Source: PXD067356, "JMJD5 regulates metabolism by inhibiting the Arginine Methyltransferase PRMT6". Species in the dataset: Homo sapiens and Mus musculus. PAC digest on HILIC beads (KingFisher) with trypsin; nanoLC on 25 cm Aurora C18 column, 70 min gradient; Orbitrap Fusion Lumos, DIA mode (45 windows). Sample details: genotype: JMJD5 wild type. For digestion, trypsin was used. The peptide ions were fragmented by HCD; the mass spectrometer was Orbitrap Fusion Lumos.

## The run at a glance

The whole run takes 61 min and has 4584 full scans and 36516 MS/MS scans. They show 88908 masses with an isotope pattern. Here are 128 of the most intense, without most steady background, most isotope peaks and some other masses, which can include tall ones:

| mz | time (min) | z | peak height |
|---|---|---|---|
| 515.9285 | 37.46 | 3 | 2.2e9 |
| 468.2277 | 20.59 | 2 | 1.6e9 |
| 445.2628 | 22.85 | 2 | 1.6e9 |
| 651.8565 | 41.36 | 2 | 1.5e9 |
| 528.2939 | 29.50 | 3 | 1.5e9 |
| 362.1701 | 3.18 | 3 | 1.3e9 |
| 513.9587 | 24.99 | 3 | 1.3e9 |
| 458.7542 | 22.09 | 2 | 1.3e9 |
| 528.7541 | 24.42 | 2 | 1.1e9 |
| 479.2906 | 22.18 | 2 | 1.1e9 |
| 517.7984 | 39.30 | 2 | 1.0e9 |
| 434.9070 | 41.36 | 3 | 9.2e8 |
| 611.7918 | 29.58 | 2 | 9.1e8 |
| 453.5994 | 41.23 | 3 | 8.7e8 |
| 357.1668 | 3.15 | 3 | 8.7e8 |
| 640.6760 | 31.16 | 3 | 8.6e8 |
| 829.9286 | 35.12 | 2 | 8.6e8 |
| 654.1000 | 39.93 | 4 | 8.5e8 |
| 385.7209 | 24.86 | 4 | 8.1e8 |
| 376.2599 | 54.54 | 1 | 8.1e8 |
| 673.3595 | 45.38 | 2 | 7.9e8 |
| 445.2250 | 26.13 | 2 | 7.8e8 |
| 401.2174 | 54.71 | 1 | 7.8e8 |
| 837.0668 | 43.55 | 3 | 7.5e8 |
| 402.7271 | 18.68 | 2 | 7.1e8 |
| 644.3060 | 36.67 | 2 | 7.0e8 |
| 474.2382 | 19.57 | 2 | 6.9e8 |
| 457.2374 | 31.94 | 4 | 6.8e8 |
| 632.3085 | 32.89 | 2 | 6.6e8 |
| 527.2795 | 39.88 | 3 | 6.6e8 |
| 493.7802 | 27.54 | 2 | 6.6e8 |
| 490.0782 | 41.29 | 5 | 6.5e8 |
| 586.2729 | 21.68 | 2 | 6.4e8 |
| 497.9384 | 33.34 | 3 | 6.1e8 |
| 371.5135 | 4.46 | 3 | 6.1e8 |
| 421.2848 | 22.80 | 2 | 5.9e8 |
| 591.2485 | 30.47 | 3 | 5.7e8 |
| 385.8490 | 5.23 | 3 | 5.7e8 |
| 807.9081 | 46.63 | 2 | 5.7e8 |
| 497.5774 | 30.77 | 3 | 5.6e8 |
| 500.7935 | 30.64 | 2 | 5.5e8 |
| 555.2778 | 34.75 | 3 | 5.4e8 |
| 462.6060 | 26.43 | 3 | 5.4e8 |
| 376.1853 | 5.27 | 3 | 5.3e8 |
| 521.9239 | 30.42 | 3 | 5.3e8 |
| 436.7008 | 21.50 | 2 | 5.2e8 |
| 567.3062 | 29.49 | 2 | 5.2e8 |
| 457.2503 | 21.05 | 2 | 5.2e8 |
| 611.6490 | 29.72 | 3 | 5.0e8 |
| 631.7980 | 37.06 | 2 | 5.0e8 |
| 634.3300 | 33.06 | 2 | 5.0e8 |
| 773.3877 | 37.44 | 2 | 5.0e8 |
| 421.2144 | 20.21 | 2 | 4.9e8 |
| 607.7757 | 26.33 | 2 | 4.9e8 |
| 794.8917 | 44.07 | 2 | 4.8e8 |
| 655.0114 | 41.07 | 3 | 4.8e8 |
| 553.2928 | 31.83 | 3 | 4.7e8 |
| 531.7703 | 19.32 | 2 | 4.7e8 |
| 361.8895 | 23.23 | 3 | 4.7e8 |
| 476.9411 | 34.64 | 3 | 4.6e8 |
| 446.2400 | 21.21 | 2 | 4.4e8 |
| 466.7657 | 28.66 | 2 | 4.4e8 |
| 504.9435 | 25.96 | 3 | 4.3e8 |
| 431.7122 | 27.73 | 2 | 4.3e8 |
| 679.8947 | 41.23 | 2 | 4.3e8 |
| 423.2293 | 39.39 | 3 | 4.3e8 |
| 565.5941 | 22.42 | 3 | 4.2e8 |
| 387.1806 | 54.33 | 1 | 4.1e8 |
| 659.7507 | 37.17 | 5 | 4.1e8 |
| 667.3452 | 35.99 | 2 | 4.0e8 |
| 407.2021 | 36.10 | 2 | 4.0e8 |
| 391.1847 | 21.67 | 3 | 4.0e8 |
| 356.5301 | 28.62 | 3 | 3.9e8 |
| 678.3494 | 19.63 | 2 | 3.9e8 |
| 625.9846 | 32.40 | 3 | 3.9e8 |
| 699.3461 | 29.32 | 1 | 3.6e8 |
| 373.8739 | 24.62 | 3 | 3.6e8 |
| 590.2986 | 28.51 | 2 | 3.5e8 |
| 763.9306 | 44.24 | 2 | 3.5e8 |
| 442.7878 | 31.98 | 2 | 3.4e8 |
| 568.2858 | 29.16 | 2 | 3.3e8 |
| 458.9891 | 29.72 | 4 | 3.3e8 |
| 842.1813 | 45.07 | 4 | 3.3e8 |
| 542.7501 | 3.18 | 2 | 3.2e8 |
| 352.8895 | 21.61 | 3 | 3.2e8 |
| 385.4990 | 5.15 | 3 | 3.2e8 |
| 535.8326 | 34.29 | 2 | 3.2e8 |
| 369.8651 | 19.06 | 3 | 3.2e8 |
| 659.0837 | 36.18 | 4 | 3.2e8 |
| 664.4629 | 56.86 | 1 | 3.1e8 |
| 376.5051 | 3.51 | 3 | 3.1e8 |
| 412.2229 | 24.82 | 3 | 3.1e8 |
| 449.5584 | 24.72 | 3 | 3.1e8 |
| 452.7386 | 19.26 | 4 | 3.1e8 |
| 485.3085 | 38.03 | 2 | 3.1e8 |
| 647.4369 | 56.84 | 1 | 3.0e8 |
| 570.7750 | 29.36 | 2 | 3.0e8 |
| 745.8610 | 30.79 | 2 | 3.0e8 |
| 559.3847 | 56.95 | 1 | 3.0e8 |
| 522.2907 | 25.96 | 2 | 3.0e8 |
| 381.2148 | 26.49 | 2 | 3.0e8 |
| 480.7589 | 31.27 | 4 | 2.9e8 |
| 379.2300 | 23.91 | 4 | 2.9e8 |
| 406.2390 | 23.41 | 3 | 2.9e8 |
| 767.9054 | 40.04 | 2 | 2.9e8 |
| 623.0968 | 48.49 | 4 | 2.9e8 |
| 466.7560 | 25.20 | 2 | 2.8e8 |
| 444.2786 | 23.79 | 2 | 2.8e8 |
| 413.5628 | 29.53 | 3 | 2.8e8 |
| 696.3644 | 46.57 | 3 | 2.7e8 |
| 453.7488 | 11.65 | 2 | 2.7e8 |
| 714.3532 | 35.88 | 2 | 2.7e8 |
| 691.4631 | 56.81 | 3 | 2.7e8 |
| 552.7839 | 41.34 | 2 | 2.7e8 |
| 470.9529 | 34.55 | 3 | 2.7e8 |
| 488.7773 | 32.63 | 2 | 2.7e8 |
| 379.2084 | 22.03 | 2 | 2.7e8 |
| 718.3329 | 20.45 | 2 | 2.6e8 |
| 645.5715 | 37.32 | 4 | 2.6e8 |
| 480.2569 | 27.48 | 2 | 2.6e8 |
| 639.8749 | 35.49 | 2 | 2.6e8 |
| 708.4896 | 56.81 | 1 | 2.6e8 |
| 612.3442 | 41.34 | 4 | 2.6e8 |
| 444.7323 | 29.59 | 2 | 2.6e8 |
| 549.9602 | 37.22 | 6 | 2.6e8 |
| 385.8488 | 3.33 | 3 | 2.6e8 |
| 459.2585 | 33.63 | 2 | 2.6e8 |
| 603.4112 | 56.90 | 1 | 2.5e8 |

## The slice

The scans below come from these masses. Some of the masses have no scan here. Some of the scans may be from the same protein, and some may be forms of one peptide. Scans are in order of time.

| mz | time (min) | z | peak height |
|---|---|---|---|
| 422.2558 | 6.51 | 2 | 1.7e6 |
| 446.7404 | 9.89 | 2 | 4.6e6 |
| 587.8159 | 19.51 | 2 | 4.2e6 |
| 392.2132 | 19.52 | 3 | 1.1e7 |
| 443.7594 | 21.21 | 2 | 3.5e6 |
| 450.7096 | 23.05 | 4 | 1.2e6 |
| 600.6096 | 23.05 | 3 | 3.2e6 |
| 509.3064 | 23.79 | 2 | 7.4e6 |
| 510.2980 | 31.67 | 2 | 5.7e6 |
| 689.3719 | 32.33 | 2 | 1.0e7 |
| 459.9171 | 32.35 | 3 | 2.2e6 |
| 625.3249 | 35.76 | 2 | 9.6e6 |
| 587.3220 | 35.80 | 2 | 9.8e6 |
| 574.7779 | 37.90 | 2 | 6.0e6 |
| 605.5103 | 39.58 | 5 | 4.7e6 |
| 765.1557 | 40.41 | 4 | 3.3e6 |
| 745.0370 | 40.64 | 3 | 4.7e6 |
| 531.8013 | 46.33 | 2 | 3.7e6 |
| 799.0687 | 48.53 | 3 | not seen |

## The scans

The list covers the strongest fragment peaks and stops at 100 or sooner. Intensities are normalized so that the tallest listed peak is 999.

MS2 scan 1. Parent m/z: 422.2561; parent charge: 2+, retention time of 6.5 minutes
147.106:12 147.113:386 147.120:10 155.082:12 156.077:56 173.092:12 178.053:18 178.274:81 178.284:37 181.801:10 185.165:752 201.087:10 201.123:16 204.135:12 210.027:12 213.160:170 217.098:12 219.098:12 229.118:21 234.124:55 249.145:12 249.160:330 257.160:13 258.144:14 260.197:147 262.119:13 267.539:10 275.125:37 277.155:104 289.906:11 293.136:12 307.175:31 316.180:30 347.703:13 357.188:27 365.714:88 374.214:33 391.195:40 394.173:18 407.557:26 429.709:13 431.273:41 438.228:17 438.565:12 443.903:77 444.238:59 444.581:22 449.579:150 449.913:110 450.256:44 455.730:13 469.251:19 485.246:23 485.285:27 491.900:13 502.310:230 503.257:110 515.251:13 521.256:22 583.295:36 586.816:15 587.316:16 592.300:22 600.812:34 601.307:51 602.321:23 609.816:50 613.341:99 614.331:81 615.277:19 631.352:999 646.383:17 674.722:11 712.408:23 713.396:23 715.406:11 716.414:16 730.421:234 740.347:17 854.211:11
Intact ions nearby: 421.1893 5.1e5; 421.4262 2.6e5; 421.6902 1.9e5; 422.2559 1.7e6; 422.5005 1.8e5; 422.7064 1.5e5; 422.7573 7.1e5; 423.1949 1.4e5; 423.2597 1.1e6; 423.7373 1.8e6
Matches:
1. LVEARQK (0.95)
Source protein: Bifunctional 3'-5' exonuclease/ATP-dependent helicase WRN (WRN, Q14191)
Annotated peaks:
147.113 y1+
173.092 EA-CO internal
185.165 a2+
201.087 EA internal
201.123 VE-CO internal
213.160 b2+
229.118 VE internal
257.160 y2-H2O+
258.144 y2-NH3+
307.175 y5-H2O++
316.180 y5++
357.188 EAR internal
365.714 y6++
431.273 y3+
485.246 EARQ internal
485.285 y4-NH3+
502.310 y4+
613.341 y5-H2O+
614.331 y5-NH3+
631.352 y5+
712.408 y6-H2O+
713.396 y6-NH3+
730.421 y6+

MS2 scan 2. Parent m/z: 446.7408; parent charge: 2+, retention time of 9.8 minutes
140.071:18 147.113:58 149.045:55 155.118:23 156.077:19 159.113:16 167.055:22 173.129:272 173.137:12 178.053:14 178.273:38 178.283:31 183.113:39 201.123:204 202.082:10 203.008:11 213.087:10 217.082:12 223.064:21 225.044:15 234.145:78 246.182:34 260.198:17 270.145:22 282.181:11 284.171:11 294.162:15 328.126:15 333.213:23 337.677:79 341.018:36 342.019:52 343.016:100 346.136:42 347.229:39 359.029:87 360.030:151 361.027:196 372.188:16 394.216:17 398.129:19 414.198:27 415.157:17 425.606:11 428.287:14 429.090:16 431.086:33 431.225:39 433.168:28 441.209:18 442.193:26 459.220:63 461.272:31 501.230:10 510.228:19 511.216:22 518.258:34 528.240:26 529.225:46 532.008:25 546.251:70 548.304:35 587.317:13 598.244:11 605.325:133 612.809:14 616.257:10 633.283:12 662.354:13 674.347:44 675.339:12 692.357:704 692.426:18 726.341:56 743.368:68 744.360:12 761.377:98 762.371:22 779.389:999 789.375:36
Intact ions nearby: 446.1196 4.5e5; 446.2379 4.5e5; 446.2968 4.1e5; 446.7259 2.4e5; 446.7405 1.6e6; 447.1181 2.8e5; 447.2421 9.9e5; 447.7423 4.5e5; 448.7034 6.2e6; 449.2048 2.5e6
Matches:
1. ISSGSNISK (0.99)
Source protein: Bifunctional 3'-5' exonuclease/ATP-dependent helicase WRN (WRN, Q14191)
Annotated peaks:
147.113 y1+
173.129 a2+
183.113 b2-H2O+
201.123 b2+
202.082 SN internal
234.145 y2+
270.145 b3-H2O+
294.162 y6-H2O++
337.677 y7-H2O++
346.136 SGSN internal
347.229 y3+
372.188 GSNI internal
414.198 b5-H2O+
461.272 y4+
518.258 a6+
528.240 b6-H2O+
529.225 b6-NH3+
546.251 b6+
548.304 y5+
587.317 y6-H2O+
605.325 y6+
674.347 y7-H2O+
692.357 y7+
761.377 y8-H2O+
779.389 y8+

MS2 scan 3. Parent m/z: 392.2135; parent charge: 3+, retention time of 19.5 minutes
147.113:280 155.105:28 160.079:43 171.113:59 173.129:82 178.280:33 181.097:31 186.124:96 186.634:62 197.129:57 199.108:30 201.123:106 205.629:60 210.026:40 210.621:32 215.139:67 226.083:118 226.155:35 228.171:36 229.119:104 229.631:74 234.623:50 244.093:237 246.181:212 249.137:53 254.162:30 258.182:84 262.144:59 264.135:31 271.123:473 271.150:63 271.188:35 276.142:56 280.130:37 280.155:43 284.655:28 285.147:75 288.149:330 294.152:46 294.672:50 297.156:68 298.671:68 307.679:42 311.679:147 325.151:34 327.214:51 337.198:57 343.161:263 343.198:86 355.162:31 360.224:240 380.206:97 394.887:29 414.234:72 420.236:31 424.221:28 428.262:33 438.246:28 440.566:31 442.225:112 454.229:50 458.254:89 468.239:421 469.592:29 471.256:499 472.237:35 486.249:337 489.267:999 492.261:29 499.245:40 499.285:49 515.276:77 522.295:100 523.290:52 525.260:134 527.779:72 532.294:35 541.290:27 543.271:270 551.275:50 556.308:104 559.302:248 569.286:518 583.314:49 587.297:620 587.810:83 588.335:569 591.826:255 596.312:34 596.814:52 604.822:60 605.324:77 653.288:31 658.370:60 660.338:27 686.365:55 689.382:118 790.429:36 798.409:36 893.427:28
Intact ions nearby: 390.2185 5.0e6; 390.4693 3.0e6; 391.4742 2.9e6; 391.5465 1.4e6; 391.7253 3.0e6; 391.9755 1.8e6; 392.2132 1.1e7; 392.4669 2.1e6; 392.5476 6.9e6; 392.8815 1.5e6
Matches:
1. MRPTTVENVK (0.99)
Source protein: Bifunctional 3'-5' exonuclease/ATP-dependent helicase WRN (WRN, Q14191)
Annotated peaks:
147.113 y1+
171.113 PT-CO internal
173.129 TV-CO internal
181.097 PT-H2O internal
199.108 PT internal
201.123 TV internal
226.083 EN-H2O internal
228.171 y2-H2O+
229.119 VE internal
234.623 b4-H2O++
244.093 EN internal
246.181 y2+
254.162 RP internal
271.123 b2-NH3+
285.147 b5-H2O++
288.149 b2+
294.152 b5++
294.672 y5++
325.151 VEN-H2O internal
343.161 VEN internal
343.198 y3-NH3+
360.224 y3+
458.254 a4+
468.239 b4-H2O+
471.256 y4-H2O+
472.237 y4-NH3+
486.249 b4+
489.267 y4+
522.295 y9++
559.302 a5+
569.286 b5-H2O+
587.297 b5+
588.335 y5+
658.370 a6+
686.365 b6+
689.382 y6+
790.429 y7+

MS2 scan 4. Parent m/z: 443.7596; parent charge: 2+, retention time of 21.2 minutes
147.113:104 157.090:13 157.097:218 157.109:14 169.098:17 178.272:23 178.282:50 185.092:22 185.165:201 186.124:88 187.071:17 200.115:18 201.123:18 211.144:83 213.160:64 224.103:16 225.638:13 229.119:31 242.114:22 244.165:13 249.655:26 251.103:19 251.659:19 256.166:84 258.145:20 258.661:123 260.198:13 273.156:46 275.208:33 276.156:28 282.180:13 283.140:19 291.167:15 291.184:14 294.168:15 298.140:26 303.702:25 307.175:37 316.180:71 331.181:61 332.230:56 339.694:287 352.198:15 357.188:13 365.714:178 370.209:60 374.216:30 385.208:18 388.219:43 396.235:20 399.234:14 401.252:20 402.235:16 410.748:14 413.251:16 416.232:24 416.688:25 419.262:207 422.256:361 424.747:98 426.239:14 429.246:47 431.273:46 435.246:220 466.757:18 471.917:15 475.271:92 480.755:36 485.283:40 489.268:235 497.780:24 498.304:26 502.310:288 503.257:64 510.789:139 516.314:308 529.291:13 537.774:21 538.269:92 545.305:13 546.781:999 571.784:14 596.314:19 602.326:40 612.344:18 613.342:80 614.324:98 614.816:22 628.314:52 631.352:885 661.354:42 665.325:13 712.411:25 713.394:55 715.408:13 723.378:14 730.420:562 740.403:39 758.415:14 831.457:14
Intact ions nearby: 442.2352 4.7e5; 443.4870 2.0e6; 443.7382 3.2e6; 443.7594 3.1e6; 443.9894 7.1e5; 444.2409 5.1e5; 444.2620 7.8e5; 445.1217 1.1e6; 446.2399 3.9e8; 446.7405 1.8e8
Compared with scan 1, this peptide measures about 43.01 Da heavier. The peaks in common include that scan's y1+, y3+, y4+, y5+, y5++, y6+ and y6++. Shifted by that mass: scan 1's b2+ to 256.166.
Matches:
1. [Carbamyl]-LVEARQK (0.75)
Source protein: Bifunctional 3'-5' exonuclease/ATP-dependent helicase WRN (WRN, Q14191), if the peptide is right
Annotated peaks:
147.113 y1+
157.097 b1+
251.659 y4++
256.166 b2+
258.145 y2-NH3+
307.175 y5-H2O++
316.180 y5++
357.188 EAR internal
365.714 y6++
385.208 b3+
431.273 y3+
435.246 prec-NH3++
485.283 y4-NH3+
502.310 y4+
612.344 b5+
613.342 y5-H2O+
614.324 y5-NH3+
631.352 y5+
712.411 y6-H2O+
713.394 y6-NH3+
723.378 b6-NH3+
730.420 y6+
740.403 b6+

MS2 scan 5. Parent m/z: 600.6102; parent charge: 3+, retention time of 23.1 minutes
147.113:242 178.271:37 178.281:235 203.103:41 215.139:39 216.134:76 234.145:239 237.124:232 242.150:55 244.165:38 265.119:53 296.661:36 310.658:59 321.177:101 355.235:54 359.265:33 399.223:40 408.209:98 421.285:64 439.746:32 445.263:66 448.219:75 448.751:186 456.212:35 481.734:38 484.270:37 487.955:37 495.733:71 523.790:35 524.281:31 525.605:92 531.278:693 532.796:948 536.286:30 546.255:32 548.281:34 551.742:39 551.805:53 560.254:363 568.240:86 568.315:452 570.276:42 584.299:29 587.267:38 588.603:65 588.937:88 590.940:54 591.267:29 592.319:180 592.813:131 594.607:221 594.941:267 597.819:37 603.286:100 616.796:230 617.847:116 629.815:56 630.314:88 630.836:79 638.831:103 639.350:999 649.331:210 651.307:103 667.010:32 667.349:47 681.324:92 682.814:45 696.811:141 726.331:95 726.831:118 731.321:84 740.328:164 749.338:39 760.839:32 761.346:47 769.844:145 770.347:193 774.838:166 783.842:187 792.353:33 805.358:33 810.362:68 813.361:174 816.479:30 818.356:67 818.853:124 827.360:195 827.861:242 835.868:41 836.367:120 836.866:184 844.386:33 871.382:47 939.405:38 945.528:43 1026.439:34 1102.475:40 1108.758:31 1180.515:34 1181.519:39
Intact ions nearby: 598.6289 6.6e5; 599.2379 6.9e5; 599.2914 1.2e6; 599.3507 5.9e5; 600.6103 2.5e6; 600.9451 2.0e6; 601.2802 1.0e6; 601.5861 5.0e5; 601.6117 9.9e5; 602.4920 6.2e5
Matches:
1. RRC[Carbamidomethyl]FPGSEEIC[Carbamidomethyl]SSSK (0.99)
Source protein: Bifunctional 3'-5' exonuclease/ATP-dependent helicase WRN (WRN, Q14191)
Annotated peaks:
147.113 y1+
216.134 y2-H2O+
234.145 y2+
237.124 b3++
310.658 b4++
321.177 y3+
408.209 y4+
456.212 b3-NH3+
495.733 b8++
551.742 b9-NH3++
560.254 b9++
568.240 y5+
594.607 prec-H2O+++
594.941 prec-NH3+++
603.286 b4-NH3+
616.796 b10++
681.324 y6+
696.811 b11++
731.321 b12-H2O++
740.328 b12++
774.838 b13-H2O++
783.842 b13++
792.353 y7-H2O+
810.362 y7+
813.361 y14-H2O++
818.356 b14-H2O++
818.853 b14-NH3++
827.360 b14++
827.861 b14++ 13C
844.386 b7-NH3+
939.405 y8+
1026.439 y9+
1102.475 b9-NH3+
1180.515 y11+
1181.519 y11+ 13C

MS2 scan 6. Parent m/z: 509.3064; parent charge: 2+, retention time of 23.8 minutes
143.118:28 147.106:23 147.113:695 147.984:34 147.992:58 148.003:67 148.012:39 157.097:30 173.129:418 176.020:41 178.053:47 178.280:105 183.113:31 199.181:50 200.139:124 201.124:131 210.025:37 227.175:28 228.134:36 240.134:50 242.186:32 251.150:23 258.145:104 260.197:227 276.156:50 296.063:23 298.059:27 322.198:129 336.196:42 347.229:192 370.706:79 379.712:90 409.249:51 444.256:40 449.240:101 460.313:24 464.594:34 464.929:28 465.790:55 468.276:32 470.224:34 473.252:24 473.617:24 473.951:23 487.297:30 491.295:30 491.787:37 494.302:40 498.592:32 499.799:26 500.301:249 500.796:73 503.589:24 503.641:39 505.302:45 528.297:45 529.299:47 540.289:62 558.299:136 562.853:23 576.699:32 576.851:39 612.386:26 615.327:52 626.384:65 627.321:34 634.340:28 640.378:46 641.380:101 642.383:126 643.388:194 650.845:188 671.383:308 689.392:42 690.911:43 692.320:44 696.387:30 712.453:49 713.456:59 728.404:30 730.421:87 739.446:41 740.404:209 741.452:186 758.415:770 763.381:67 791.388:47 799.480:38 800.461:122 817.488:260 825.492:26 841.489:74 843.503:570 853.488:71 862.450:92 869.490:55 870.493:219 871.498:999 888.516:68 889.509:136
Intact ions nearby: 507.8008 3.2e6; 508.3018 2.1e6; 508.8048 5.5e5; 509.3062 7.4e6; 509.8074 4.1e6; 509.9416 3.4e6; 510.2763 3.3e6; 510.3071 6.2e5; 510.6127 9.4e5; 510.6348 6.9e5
Matches:
1. SLSRNISLK (0.99)
Source protein: NHS-like protein 1 (NHSL1, Q5SYE7)
Annotated peaks:
147.113 y1+
173.129 a2+
183.113 b2-H2O+
200.139 NI-CO internal
201.124 b2+
228.134 NI internal
242.186 y2-H2O+
260.197 y2+
336.196 b6++
347.229 y3+
370.706 b7-H2O++
379.712 b7++
409.249 y7++
444.256 b4+
460.313 y4+
465.790 y8++
500.301 prec-H2O++
500.796 prec-NH3++
540.289 b5-H2O+
558.299 b5+
643.388 a6+
671.383 b6+
712.453 y6-H2O+
730.421 a7+
740.404 b7-H2O+
758.415 b7+
799.480 y7-H2O+
800.461 y7-NH3+
817.488 y7+
843.503 a8+
853.488 b8-H2O+
871.498 b8+

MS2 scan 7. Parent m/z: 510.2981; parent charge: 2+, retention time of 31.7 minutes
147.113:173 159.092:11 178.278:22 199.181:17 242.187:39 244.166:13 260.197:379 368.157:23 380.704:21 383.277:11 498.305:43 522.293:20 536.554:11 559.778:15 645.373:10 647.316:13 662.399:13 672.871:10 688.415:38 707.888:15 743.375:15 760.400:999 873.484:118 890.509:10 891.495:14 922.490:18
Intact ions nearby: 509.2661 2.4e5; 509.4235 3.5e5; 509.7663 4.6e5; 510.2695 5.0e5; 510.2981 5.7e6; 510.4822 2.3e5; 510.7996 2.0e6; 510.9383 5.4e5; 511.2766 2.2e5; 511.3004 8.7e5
Matches:
1. LLRDFDIK (0.99)
Source protein: Bifunctional 3'-5' exonuclease/ATP-dependent helicase WRN (WRN, Q14191)
Annotated peaks:
147.113 y1+
199.181 a2+
242.187 y2-H2O+
260.197 y2+
380.704 b6++
383.277 b3+
498.305 b4+
522.293 y4+
645.373 b5+
743.375 b6-NH3+
760.400 b6+
873.484 b7+

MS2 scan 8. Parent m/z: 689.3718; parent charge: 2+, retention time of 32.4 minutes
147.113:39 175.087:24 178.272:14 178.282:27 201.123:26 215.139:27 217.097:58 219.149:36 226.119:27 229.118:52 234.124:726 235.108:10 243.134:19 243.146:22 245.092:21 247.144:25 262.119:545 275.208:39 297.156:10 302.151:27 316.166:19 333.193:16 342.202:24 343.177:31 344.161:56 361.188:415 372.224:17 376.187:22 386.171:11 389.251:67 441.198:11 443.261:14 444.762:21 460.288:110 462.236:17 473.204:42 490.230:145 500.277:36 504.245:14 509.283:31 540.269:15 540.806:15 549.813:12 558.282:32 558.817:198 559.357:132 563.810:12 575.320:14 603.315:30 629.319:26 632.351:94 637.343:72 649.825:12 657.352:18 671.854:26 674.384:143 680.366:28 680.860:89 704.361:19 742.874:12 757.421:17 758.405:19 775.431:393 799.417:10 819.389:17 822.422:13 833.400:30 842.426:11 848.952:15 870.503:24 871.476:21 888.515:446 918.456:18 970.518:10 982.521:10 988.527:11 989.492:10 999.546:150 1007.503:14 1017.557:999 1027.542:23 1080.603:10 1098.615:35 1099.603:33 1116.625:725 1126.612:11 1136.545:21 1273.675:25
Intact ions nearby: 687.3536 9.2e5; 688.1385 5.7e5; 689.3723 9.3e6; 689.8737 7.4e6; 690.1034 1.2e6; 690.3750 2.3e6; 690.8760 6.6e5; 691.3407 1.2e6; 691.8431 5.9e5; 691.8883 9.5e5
Matches:
1. NFVELTDVANKK (0.99)
Source protein: Bifunctional 3'-5' exonuclease/ATP-dependent helicase WRN (WRN, Q14191)
Annotated peaks:
147.113 y1+
201.123 VE-CO internal
215.139 LT internal
219.149 FV-CO internal
229.118 VE internal
234.124 a2+
243.134 EL internal
243.146 NK internal
245.092 b2-NH3+
247.144 FV internal
262.119 b2+
275.208 y2+
333.193 a3+
342.202 VEL internal
343.177 b3-H2O+
344.161 b3-NH3+
361.188 b3+
372.224 y3-NH3+
376.187 FVE internal
389.251 y3+
443.261 y4-NH3+
444.762 y8++
460.288 y4+
462.236 a4+
473.204 b4-NH3+
490.230 b4+
500.277 y9-H2O++
509.283 y9++
549.813 y10-H2O++
558.817 y10++
559.357 y5+
575.320 a5+
603.315 b5+
632.351 y11++
657.352 y6-NH3+
674.384 y6+
680.366 prec-H2O++
680.860 prec-NH3++
704.361 b6+
757.421 y7-H2O+
758.405 y7-NH3+
775.431 y7+
819.389 b7+
870.503 y8-H2O+
888.515 y8+
918.456 b8+
989.492 b9+
999.546 y9-H2O+
1017.557 y9+
1098.615 y10-H2O+
1099.603 y10-NH3+
1116.625 y10+

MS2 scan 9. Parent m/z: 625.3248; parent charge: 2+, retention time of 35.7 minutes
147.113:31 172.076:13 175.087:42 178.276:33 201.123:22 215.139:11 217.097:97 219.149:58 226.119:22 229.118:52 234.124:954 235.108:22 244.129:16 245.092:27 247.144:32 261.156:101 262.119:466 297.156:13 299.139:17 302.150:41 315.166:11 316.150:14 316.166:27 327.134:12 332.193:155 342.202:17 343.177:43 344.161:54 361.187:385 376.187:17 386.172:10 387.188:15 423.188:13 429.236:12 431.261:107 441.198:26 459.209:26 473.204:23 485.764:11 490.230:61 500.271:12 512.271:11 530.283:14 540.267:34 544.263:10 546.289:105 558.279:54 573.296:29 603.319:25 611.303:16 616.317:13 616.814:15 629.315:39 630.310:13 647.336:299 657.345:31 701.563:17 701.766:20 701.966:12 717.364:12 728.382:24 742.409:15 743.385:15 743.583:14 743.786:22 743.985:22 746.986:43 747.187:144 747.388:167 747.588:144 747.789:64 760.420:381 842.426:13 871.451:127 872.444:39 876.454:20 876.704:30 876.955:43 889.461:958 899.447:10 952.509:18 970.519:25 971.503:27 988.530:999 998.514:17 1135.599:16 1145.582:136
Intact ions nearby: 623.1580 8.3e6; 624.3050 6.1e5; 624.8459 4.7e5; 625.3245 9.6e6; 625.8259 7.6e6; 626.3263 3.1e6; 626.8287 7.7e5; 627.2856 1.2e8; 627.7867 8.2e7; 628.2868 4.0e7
Compared with scan 8, the neutral mass is about 128.09 Da lighter. Shared peaks include that scan's b2+, b3+, b4+, b5+ and y1+. Shifted by that mass: scan 8's y3+ to 261.156 (y2+ here), y4+ to 332.193 (y3+ here), y5+ to 431.261 (y4+ here), y6+ to 546.289 (y5+ here), y7+ to 647.336 (y6+ here).
Matches:
1. NFVELTDVANK (0.99)
Source protein: Bifunctional 3'-5' exonuclease/ATP-dependent helicase WRN (WRN, Q14191)
Annotated peaks:
147.113 y1+
201.123 VE-CO internal
215.139 LT internal
219.149 FV-CO internal
229.118 VE internal
234.124 a2+
244.129 y2-NH3+
245.092 b2-NH3+
247.144 FV internal
261.156 y2+
262.119 b2+
315.166 y3-NH3+
316.150 TDV internal
332.193 y3+
342.202 VEL internal
343.177 b3-H2O+
344.161 b3-NH3+
361.187 b3+
376.187 FVE internal
387.188 TDVA internal
429.236 LTDV internal
431.261 y4+
459.209 ELTD internal
473.204 b4-NH3+
485.764 y9-H2O++
490.230 b4+
546.289 y5+
603.319 b5+
616.317 prec-H2O++
616.814 prec-NH3++
630.310 y6-NH3+
647.336 y6+
742.409 y7-H2O+
760.420 y7+
871.451 y8-H2O+
872.444 y8-NH3+
889.461 y8+
970.519 y9-H2O+
971.503 y9-NH3+
988.530 y9+
1135.599 y10+

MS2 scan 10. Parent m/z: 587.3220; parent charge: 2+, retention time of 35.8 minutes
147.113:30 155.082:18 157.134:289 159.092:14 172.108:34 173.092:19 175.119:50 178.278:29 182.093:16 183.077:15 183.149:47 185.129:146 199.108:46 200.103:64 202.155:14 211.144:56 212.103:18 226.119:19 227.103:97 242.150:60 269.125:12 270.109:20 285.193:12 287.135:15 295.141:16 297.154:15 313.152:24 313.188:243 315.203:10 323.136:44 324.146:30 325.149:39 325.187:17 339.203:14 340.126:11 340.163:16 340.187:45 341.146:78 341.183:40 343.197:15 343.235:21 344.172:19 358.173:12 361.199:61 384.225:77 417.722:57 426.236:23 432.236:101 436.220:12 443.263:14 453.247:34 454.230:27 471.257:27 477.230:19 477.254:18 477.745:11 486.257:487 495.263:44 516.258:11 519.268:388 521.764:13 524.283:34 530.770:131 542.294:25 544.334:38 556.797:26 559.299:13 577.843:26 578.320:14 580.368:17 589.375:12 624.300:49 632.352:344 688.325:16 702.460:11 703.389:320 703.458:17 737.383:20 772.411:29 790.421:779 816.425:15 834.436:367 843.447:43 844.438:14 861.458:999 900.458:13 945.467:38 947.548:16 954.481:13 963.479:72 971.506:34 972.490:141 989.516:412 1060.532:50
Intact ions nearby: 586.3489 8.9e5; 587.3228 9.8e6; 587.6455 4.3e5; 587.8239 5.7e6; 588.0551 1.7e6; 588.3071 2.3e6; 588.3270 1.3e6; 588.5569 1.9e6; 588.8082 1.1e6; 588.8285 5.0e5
Matches:
1. QALASLGAWTR (0.65)
2. QALASLGATWR (0.10)
Source protein: Immediate early response gene 5-like protein (IER5L, Q5T953), if the peptide is right
Annotated peaks, taking the likeliest candidate:
159.092 imm. W
172.108 a2+
175.119 y1+
182.093 b2-H2O+
183.077 b2-NH3+
200.103 b2+
242.150 LGA internal
285.193 a3+
313.188 b3+
343.197 ALAS internal
384.225 b4+
443.263 a5+
453.247 b5-H2O+
454.230 b5-NH3+
471.257 b5+
516.258 y4-NH3+
578.320 prec-H2O++
703.389 y6+
772.411 y7-H2O+
790.421 y7+
843.447 y8-H2O+
844.438 y8-NH3+
861.458 y8+

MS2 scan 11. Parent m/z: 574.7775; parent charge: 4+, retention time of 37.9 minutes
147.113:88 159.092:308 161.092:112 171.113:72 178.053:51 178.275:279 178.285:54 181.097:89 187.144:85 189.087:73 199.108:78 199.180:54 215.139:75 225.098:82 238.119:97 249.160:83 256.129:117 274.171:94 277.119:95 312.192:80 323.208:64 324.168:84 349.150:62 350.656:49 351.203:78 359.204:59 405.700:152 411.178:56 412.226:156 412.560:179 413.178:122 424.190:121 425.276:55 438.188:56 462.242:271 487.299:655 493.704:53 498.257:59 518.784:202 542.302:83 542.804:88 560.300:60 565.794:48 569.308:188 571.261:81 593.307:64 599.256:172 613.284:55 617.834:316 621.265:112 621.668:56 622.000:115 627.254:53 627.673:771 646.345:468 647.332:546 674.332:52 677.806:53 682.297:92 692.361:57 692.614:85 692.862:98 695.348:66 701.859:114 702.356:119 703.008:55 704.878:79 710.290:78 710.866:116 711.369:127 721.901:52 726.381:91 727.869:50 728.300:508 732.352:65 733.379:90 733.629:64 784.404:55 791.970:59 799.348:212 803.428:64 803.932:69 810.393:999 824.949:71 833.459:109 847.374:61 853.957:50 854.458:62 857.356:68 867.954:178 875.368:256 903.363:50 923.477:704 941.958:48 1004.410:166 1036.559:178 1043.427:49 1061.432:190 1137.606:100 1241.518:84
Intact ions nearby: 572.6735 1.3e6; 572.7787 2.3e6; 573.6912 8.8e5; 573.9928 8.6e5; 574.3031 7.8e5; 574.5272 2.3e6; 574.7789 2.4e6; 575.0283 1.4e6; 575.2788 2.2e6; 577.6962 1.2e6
Matches:
1. TSSHWEFEGPTIIYC[Carbamidomethyl]PSRK at M+1 (0.99)
Source protein: Bifunctional 3'-5' exonuclease/ATP-dependent helicase WRN (WRN, Q14191)
Annotated peaks:
147.113 y1+
159.092 imm. W
161.092 a2+
171.113 PT-CO internal
181.097 PT-H2O internal
187.144 TI-CO internal
189.087 b2+
199.108 PT internal
215.139 TI internal
225.098 SH internal
238.119 GPT-H2O internal
256.129 GPT internal
277.119 EF internal
312.192 PTI internal
324.168 y5++
405.700 y6++
411.178 SHW internal
412.226 y10+++
412.560 y10+++ 13C
413.178 b4+
425.276 PTII internal
438.188 b7++
462.242 y7++
487.299 y4+
493.704 b8-H2O++
518.784 y8++
560.300 y9-H2O++
569.308 y9++
571.261 a5+
599.256 b5+
617.834 y10++
621.265 b11-H2O++
646.345 y11++
647.332 y5+
677.806 b12-H2O++
701.859 y12-H2O++
702.356 y12-NH3++
703.008 y17+++
710.290 b6-H2O+
710.866 y12++
711.369 y12++ 13C
728.300 b6+
784.404 y13++
810.393 y6+
847.374 a7+
857.356 b7-H2O+
875.368 b7+
923.477 y7+
941.958 y15++
1004.410 b8+
1036.559 y8+
1043.427 b9-H2O+
1061.432 b9+
1137.606 y9+
1241.518 b11-H2O+

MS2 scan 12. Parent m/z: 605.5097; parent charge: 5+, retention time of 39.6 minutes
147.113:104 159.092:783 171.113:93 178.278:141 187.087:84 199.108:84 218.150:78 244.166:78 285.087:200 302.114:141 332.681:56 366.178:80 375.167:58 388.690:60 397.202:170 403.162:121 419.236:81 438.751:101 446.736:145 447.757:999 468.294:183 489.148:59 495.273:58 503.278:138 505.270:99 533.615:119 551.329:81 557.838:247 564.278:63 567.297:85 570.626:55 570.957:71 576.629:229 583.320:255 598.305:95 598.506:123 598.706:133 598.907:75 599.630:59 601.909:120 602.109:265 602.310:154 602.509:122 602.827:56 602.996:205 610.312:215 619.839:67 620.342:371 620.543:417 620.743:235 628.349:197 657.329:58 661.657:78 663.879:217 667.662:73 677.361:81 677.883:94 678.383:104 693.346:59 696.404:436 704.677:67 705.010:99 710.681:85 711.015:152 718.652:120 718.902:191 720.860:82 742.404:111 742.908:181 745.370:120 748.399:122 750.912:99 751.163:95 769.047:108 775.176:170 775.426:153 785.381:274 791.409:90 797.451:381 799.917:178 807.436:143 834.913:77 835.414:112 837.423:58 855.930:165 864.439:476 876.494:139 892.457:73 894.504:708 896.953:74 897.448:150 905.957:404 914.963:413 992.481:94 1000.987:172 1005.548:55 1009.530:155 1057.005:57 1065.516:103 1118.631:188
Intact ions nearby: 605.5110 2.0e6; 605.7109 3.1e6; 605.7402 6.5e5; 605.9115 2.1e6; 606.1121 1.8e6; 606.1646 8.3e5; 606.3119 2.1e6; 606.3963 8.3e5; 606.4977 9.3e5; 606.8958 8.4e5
Matches:
1. QIREHEVLIHVEDETWDPTLDHLAK (0.98)
Source protein: Bifunctional 3'-5' exonuclease/ATP-dependent helicase WRN (WRN, Q14191)
Annotated peaks:
147.113 y1+
159.092 imm. W
171.113 PT-CO internal
199.108 PT internal
218.150 y2+
302.114 WD internal
332.681 b5++
366.178 HEV internal
388.690 b6-NH3++
397.202 b6++
403.162 TWD internal
419.236 b10+++
438.751 y8-H2O++
446.736 b7++
447.757 y8++
468.294 y4+
495.273 b12+++
503.278 b8++
505.270 y9++
533.615 b13+++
564.278 PTLDH internal
576.629 b14+++
583.320 y5+
598.305 y10++
601.909 prec-H2O^5
602.109 prec-NH3^5
602.310 prec-NH3^5 13C
602.509 prec-NH3^5 13C2
610.312 b15+++
619.839 b10-NH3++
628.349 b10++
677.361 PTLDHL internal
677.883 b11++
678.383 b11++ 13C
696.404 y6+
710.681 b17+++
711.015 b17+++ 13C
742.404 b12++
742.908 b12++ 13C
791.409 b13-NH3++
797.451 y7+
799.917 b13++
855.930 b14-NH3++
864.439 b14++
876.494 y8-H2O+
892.457 b7+
894.504 y8+
905.957 b15-H2O++
914.963 b15++
1000.987 y17-H2O++
1005.548 b8+
1009.530 y9+
1057.005 b17-NH3++
1065.516 b17++
1118.631 b9+

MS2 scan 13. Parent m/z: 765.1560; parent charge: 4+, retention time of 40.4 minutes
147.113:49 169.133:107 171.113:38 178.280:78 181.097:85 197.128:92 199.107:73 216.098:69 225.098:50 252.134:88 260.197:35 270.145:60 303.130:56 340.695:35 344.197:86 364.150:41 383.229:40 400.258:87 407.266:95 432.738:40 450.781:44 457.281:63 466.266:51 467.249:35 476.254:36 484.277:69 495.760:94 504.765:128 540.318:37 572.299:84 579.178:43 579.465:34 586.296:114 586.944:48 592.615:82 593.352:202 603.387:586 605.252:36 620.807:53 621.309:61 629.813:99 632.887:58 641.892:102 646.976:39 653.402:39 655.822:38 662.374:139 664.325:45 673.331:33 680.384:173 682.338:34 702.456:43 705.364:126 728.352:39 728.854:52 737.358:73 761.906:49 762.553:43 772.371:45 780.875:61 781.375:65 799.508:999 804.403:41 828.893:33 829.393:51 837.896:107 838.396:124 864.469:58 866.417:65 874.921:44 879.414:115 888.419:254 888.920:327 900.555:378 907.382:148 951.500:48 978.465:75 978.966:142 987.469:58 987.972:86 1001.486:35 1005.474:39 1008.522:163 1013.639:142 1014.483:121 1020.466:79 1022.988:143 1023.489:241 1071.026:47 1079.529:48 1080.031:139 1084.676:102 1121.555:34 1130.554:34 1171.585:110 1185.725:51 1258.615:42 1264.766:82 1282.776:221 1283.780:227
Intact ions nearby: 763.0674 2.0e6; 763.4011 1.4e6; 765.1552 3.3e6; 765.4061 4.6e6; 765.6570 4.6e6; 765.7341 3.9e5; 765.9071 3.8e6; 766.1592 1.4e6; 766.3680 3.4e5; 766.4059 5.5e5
Matches:
1. SHRVISPSSGYSSQSNTPTALTPVPVFLK (0.99)
Source protein: NHS-like protein 1 (NHSL1, Q5SYE7)
Annotated peaks:
147.113 y1+
169.133 PV-CO internal
171.113 TP-CO internal
181.097 TP-H2O internal
197.128 PV internal
199.107 TP internal
216.098 SQ internal
225.098 b2+
252.134 PTA-H2O internal
260.197 y2+
270.145 PTA internal
303.130 SSQ internal
340.695 b6++
344.197 PVF internal
383.229 PTAL internal
400.258 y7++
407.266 y3+
432.738 b8++
450.781 y8++
457.281 PVFL internal
467.249 b9-H2O++
476.254 b9++
484.277 PTALT internal
495.760 b10-H2O++
504.765 b10++
540.318 PVPVF internal
586.296 b11++
592.615 b17+++
593.352 b5+
603.387 y5+
620.807 b12-H2O++
621.309 b12-H2O++ 13C
629.813 b12++
632.887 y12-H2O++
641.892 y12++
653.402 PVPVFL internal
662.374 b6-H2O+
664.325 b13-H2O++
673.331 b13++
680.384 b6+
702.456 y6+
728.352 b14-H2O++
728.854 b14-H2O++ 13C
737.358 b14++
780.875 b15++
781.375 b15++ 13C
799.508 y7+
828.893 b16-H2O++
829.393 b16-H2O++ 13C
837.896 b16++
838.396 b16++ 13C
864.469 b8+
879.414 b17-H2O++
888.419 b17++
888.920 b17++ 13C
900.555 y8+
951.500 b9+
978.465 b19-H2O++
978.966 b19-H2O++ 13C
987.469 b19++
987.972 b19++ 13C
1008.522 b10+
1013.639 y9+
1014.483 b20-NH3++
1022.988 b20++
1023.489 b20++ 13C
1071.026 b21-NH3++
1079.529 b21++
1084.676 y10+
1171.585 b11+
1185.725 y11+
1258.615 b12+
1264.766 y12-H2O+
1282.776 y12+
1283.780 y12+ 13C

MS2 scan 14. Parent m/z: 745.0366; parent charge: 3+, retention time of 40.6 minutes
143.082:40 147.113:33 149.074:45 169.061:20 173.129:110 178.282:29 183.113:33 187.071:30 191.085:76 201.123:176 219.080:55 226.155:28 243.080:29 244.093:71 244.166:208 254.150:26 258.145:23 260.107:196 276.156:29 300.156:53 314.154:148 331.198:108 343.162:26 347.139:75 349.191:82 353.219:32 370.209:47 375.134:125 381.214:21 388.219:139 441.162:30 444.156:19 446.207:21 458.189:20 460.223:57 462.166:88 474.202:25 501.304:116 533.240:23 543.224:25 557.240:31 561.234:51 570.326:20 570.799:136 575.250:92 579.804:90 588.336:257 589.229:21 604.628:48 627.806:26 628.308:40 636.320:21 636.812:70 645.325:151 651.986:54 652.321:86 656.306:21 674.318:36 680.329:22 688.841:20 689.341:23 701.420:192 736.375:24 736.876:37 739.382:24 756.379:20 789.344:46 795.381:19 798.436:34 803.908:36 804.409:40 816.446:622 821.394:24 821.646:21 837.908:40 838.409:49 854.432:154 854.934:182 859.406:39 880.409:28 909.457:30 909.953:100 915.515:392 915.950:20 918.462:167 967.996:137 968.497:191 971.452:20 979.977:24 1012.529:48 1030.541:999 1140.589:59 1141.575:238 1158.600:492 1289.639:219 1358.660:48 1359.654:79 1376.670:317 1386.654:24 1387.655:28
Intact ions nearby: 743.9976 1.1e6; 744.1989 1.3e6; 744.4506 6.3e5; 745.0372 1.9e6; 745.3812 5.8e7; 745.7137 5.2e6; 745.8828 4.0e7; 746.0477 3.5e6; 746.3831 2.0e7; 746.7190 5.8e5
Matches: none found
Part of the spectrum fits: ISMQDVDLSLGSPK, 2+, precursor 745.38. Ions: y1+ 147.113, b2+ 201.123, y2+ 244.166, y3+ 331.198, y4+ 388.219, b4+ 460.223, y5+ 501.304, b5+ 575.250, y6+ 588.336, b6+ 674.318, y7+ 701.420, b7+ 789.344, y8+ 816.446, y9+ 915.515, y10+ 1030.541, y11+ 1158.600, y12+ 1289.639, y13+ 1376.670

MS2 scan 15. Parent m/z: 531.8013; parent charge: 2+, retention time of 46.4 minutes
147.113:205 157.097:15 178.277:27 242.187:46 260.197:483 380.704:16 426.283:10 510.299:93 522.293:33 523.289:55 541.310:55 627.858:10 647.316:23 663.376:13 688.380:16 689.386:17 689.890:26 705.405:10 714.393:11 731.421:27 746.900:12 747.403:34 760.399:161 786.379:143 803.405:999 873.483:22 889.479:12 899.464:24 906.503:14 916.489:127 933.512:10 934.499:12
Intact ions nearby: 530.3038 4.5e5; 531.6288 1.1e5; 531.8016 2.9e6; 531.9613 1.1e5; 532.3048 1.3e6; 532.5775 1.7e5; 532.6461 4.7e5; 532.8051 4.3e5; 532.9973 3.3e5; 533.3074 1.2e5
Against scan 7, the neutral mass is about 43.01 Da heavier. Recurring here: scan 7's y1+, y2+ and y4+. Moved by the same mass: scan 7's b3+ to 426.283, b4+ to 541.310, b5+ to 688.380, b6+ to 803.405, b7+ to 916.489.
Matches:
1. [Carbamyl]-LLRDFDIK (0.90)
Source protein: Bifunctional 3'-5' exonuclease/ATP-dependent helicase WRN (WRN, Q14191)
Annotated peaks:
147.113 y1+
157.097 b1+
242.187 a2+
260.197 y2+
426.283 b3+
522.293 y4+
523.289 prec-NH3++
541.310 b4+
688.380 b5+
786.379 b6-NH3+
803.405 b6+
889.479 y7-NH3+
899.464 b7-NH3+
906.503 y7+
916.489 b7+

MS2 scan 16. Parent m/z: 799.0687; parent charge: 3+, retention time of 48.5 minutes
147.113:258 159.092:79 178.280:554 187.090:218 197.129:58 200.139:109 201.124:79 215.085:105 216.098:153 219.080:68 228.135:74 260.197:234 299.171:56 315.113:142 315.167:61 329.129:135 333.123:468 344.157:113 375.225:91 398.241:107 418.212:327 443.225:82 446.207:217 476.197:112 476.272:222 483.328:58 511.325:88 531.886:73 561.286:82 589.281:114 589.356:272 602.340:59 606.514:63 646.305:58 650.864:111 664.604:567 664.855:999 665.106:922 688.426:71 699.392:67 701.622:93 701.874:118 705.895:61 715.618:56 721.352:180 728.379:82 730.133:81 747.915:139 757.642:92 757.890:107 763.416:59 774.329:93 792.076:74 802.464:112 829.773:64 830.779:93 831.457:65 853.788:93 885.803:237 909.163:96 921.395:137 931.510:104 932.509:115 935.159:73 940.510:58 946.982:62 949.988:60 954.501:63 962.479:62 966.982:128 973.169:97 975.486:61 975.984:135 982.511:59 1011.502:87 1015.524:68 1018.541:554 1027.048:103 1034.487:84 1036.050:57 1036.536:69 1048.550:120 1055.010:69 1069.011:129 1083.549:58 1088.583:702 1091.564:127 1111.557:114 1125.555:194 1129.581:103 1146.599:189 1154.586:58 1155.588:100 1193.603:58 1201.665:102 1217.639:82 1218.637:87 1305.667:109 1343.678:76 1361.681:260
Matches:
1. MSNIPAC[Carbamidomethyl]FLGSAQSENVLTDIK (0.90)
Source protein: Bifunctional 3'-5' exonuclease/ATP-dependent helicase WRN (WRN, Q14191)
Annotated peaks:
147.113 y1+
216.098 GSA internal
219.080 b2+
260.197 y2+
315.113 b3-H2O+
315.167 SNI internal
329.129 PAC[Carbamidomethyl] internal
333.123 b3+
344.157 GSAQ internal
375.225 y3+
418.212 a4+
446.207 b4+
476.197 PAC[Carbamidomethyl]F internal
476.272 y4+
589.281 PAC[Carbamidomethyl]FL internal
589.356 y5+
646.305 PAC[Carbamidomethyl]FLG internal
688.426 y6+
774.329 b7+
802.464 y7+
921.395 b8+
931.510 y8+
932.509 y8+ 13C
966.982 y18-NH3++
975.486 y18++
975.984 y18++ 13C
1018.541 y9+
1034.487 b9+
1129.581 y10-NH3+
1146.599 y10+
1217.639 y11+
1218.637 y11+ 13C
1343.678 y13-H2O+
1361.681 y13+

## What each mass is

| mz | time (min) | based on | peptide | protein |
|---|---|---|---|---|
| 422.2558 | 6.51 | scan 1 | LVEARQK | WRN |
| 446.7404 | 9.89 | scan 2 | ISSGSNISK | WRN |
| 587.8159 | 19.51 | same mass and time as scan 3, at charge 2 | MRPTTVENVK | WRN |
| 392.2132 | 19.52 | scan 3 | MRPTTVENVK | WRN |
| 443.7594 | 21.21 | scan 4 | [Carbamyl]-LVEARQK (uncertain) | WRN, if the peptide is right |
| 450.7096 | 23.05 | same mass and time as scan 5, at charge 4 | RRC[Carbamidomethyl]FPGSEEIC[Carbamidomethyl]SSSK | WRN |
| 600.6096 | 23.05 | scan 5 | RRC[Carbamidomethyl]FPGSEEIC[Carbamidomethyl]SSSK | WRN |
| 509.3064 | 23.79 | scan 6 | SLSRNISLK | NHSL1 |
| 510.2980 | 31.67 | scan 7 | LLRDFDIK | WRN |
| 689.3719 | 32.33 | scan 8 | NFVELTDVANKK | WRN |
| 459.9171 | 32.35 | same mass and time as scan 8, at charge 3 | NFVELTDVANKK | WRN |
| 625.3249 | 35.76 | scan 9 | NFVELTDVANK | WRN |
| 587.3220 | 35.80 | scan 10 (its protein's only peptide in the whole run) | QALASLGAWTR (uncertain) | IER5L, if the peptide is right (rests on one peptide) |
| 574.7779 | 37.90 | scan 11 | TSSHWEFEGPTIIYC[Carbamidomethyl]PSRK at M+1 | WRN |
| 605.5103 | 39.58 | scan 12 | QIREHEVLIHVEDETWDPTLDHLAK | WRN |
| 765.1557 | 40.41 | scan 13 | SHRVISPSSGYSSQSNTPTALTPVPVFLK | NHSL1 |
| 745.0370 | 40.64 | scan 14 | no label | - |
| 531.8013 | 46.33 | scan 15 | [Carbamyl]-LLRDFDIK | WRN |
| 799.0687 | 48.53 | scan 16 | MSNIPAC[Carbamidomethyl]FLGSAQSENVLTDIK | WRN |

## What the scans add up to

- Scans 1, 2, 3, 5, 7, 8, 9, 11, 12, 15 and 16: 10 peptides of Bifunctional 3'-5' exonuclease/ATP-dependent helicase WRN (WRN, Q14191). These scans cover residues 147-154, 157-168, 332-356, 611-632, 757-775, 1118-1126, 1160-1166, 1190-1199 and 1372-1386 of its 1432 residues. Scan 4 may belong here too.
- Scans 6 and 13: 2 peptides of NHS-like protein 1 (NHSL1, Q5SYE7). These scans cover residues 662-670 and 846-874 of its 1610 residues.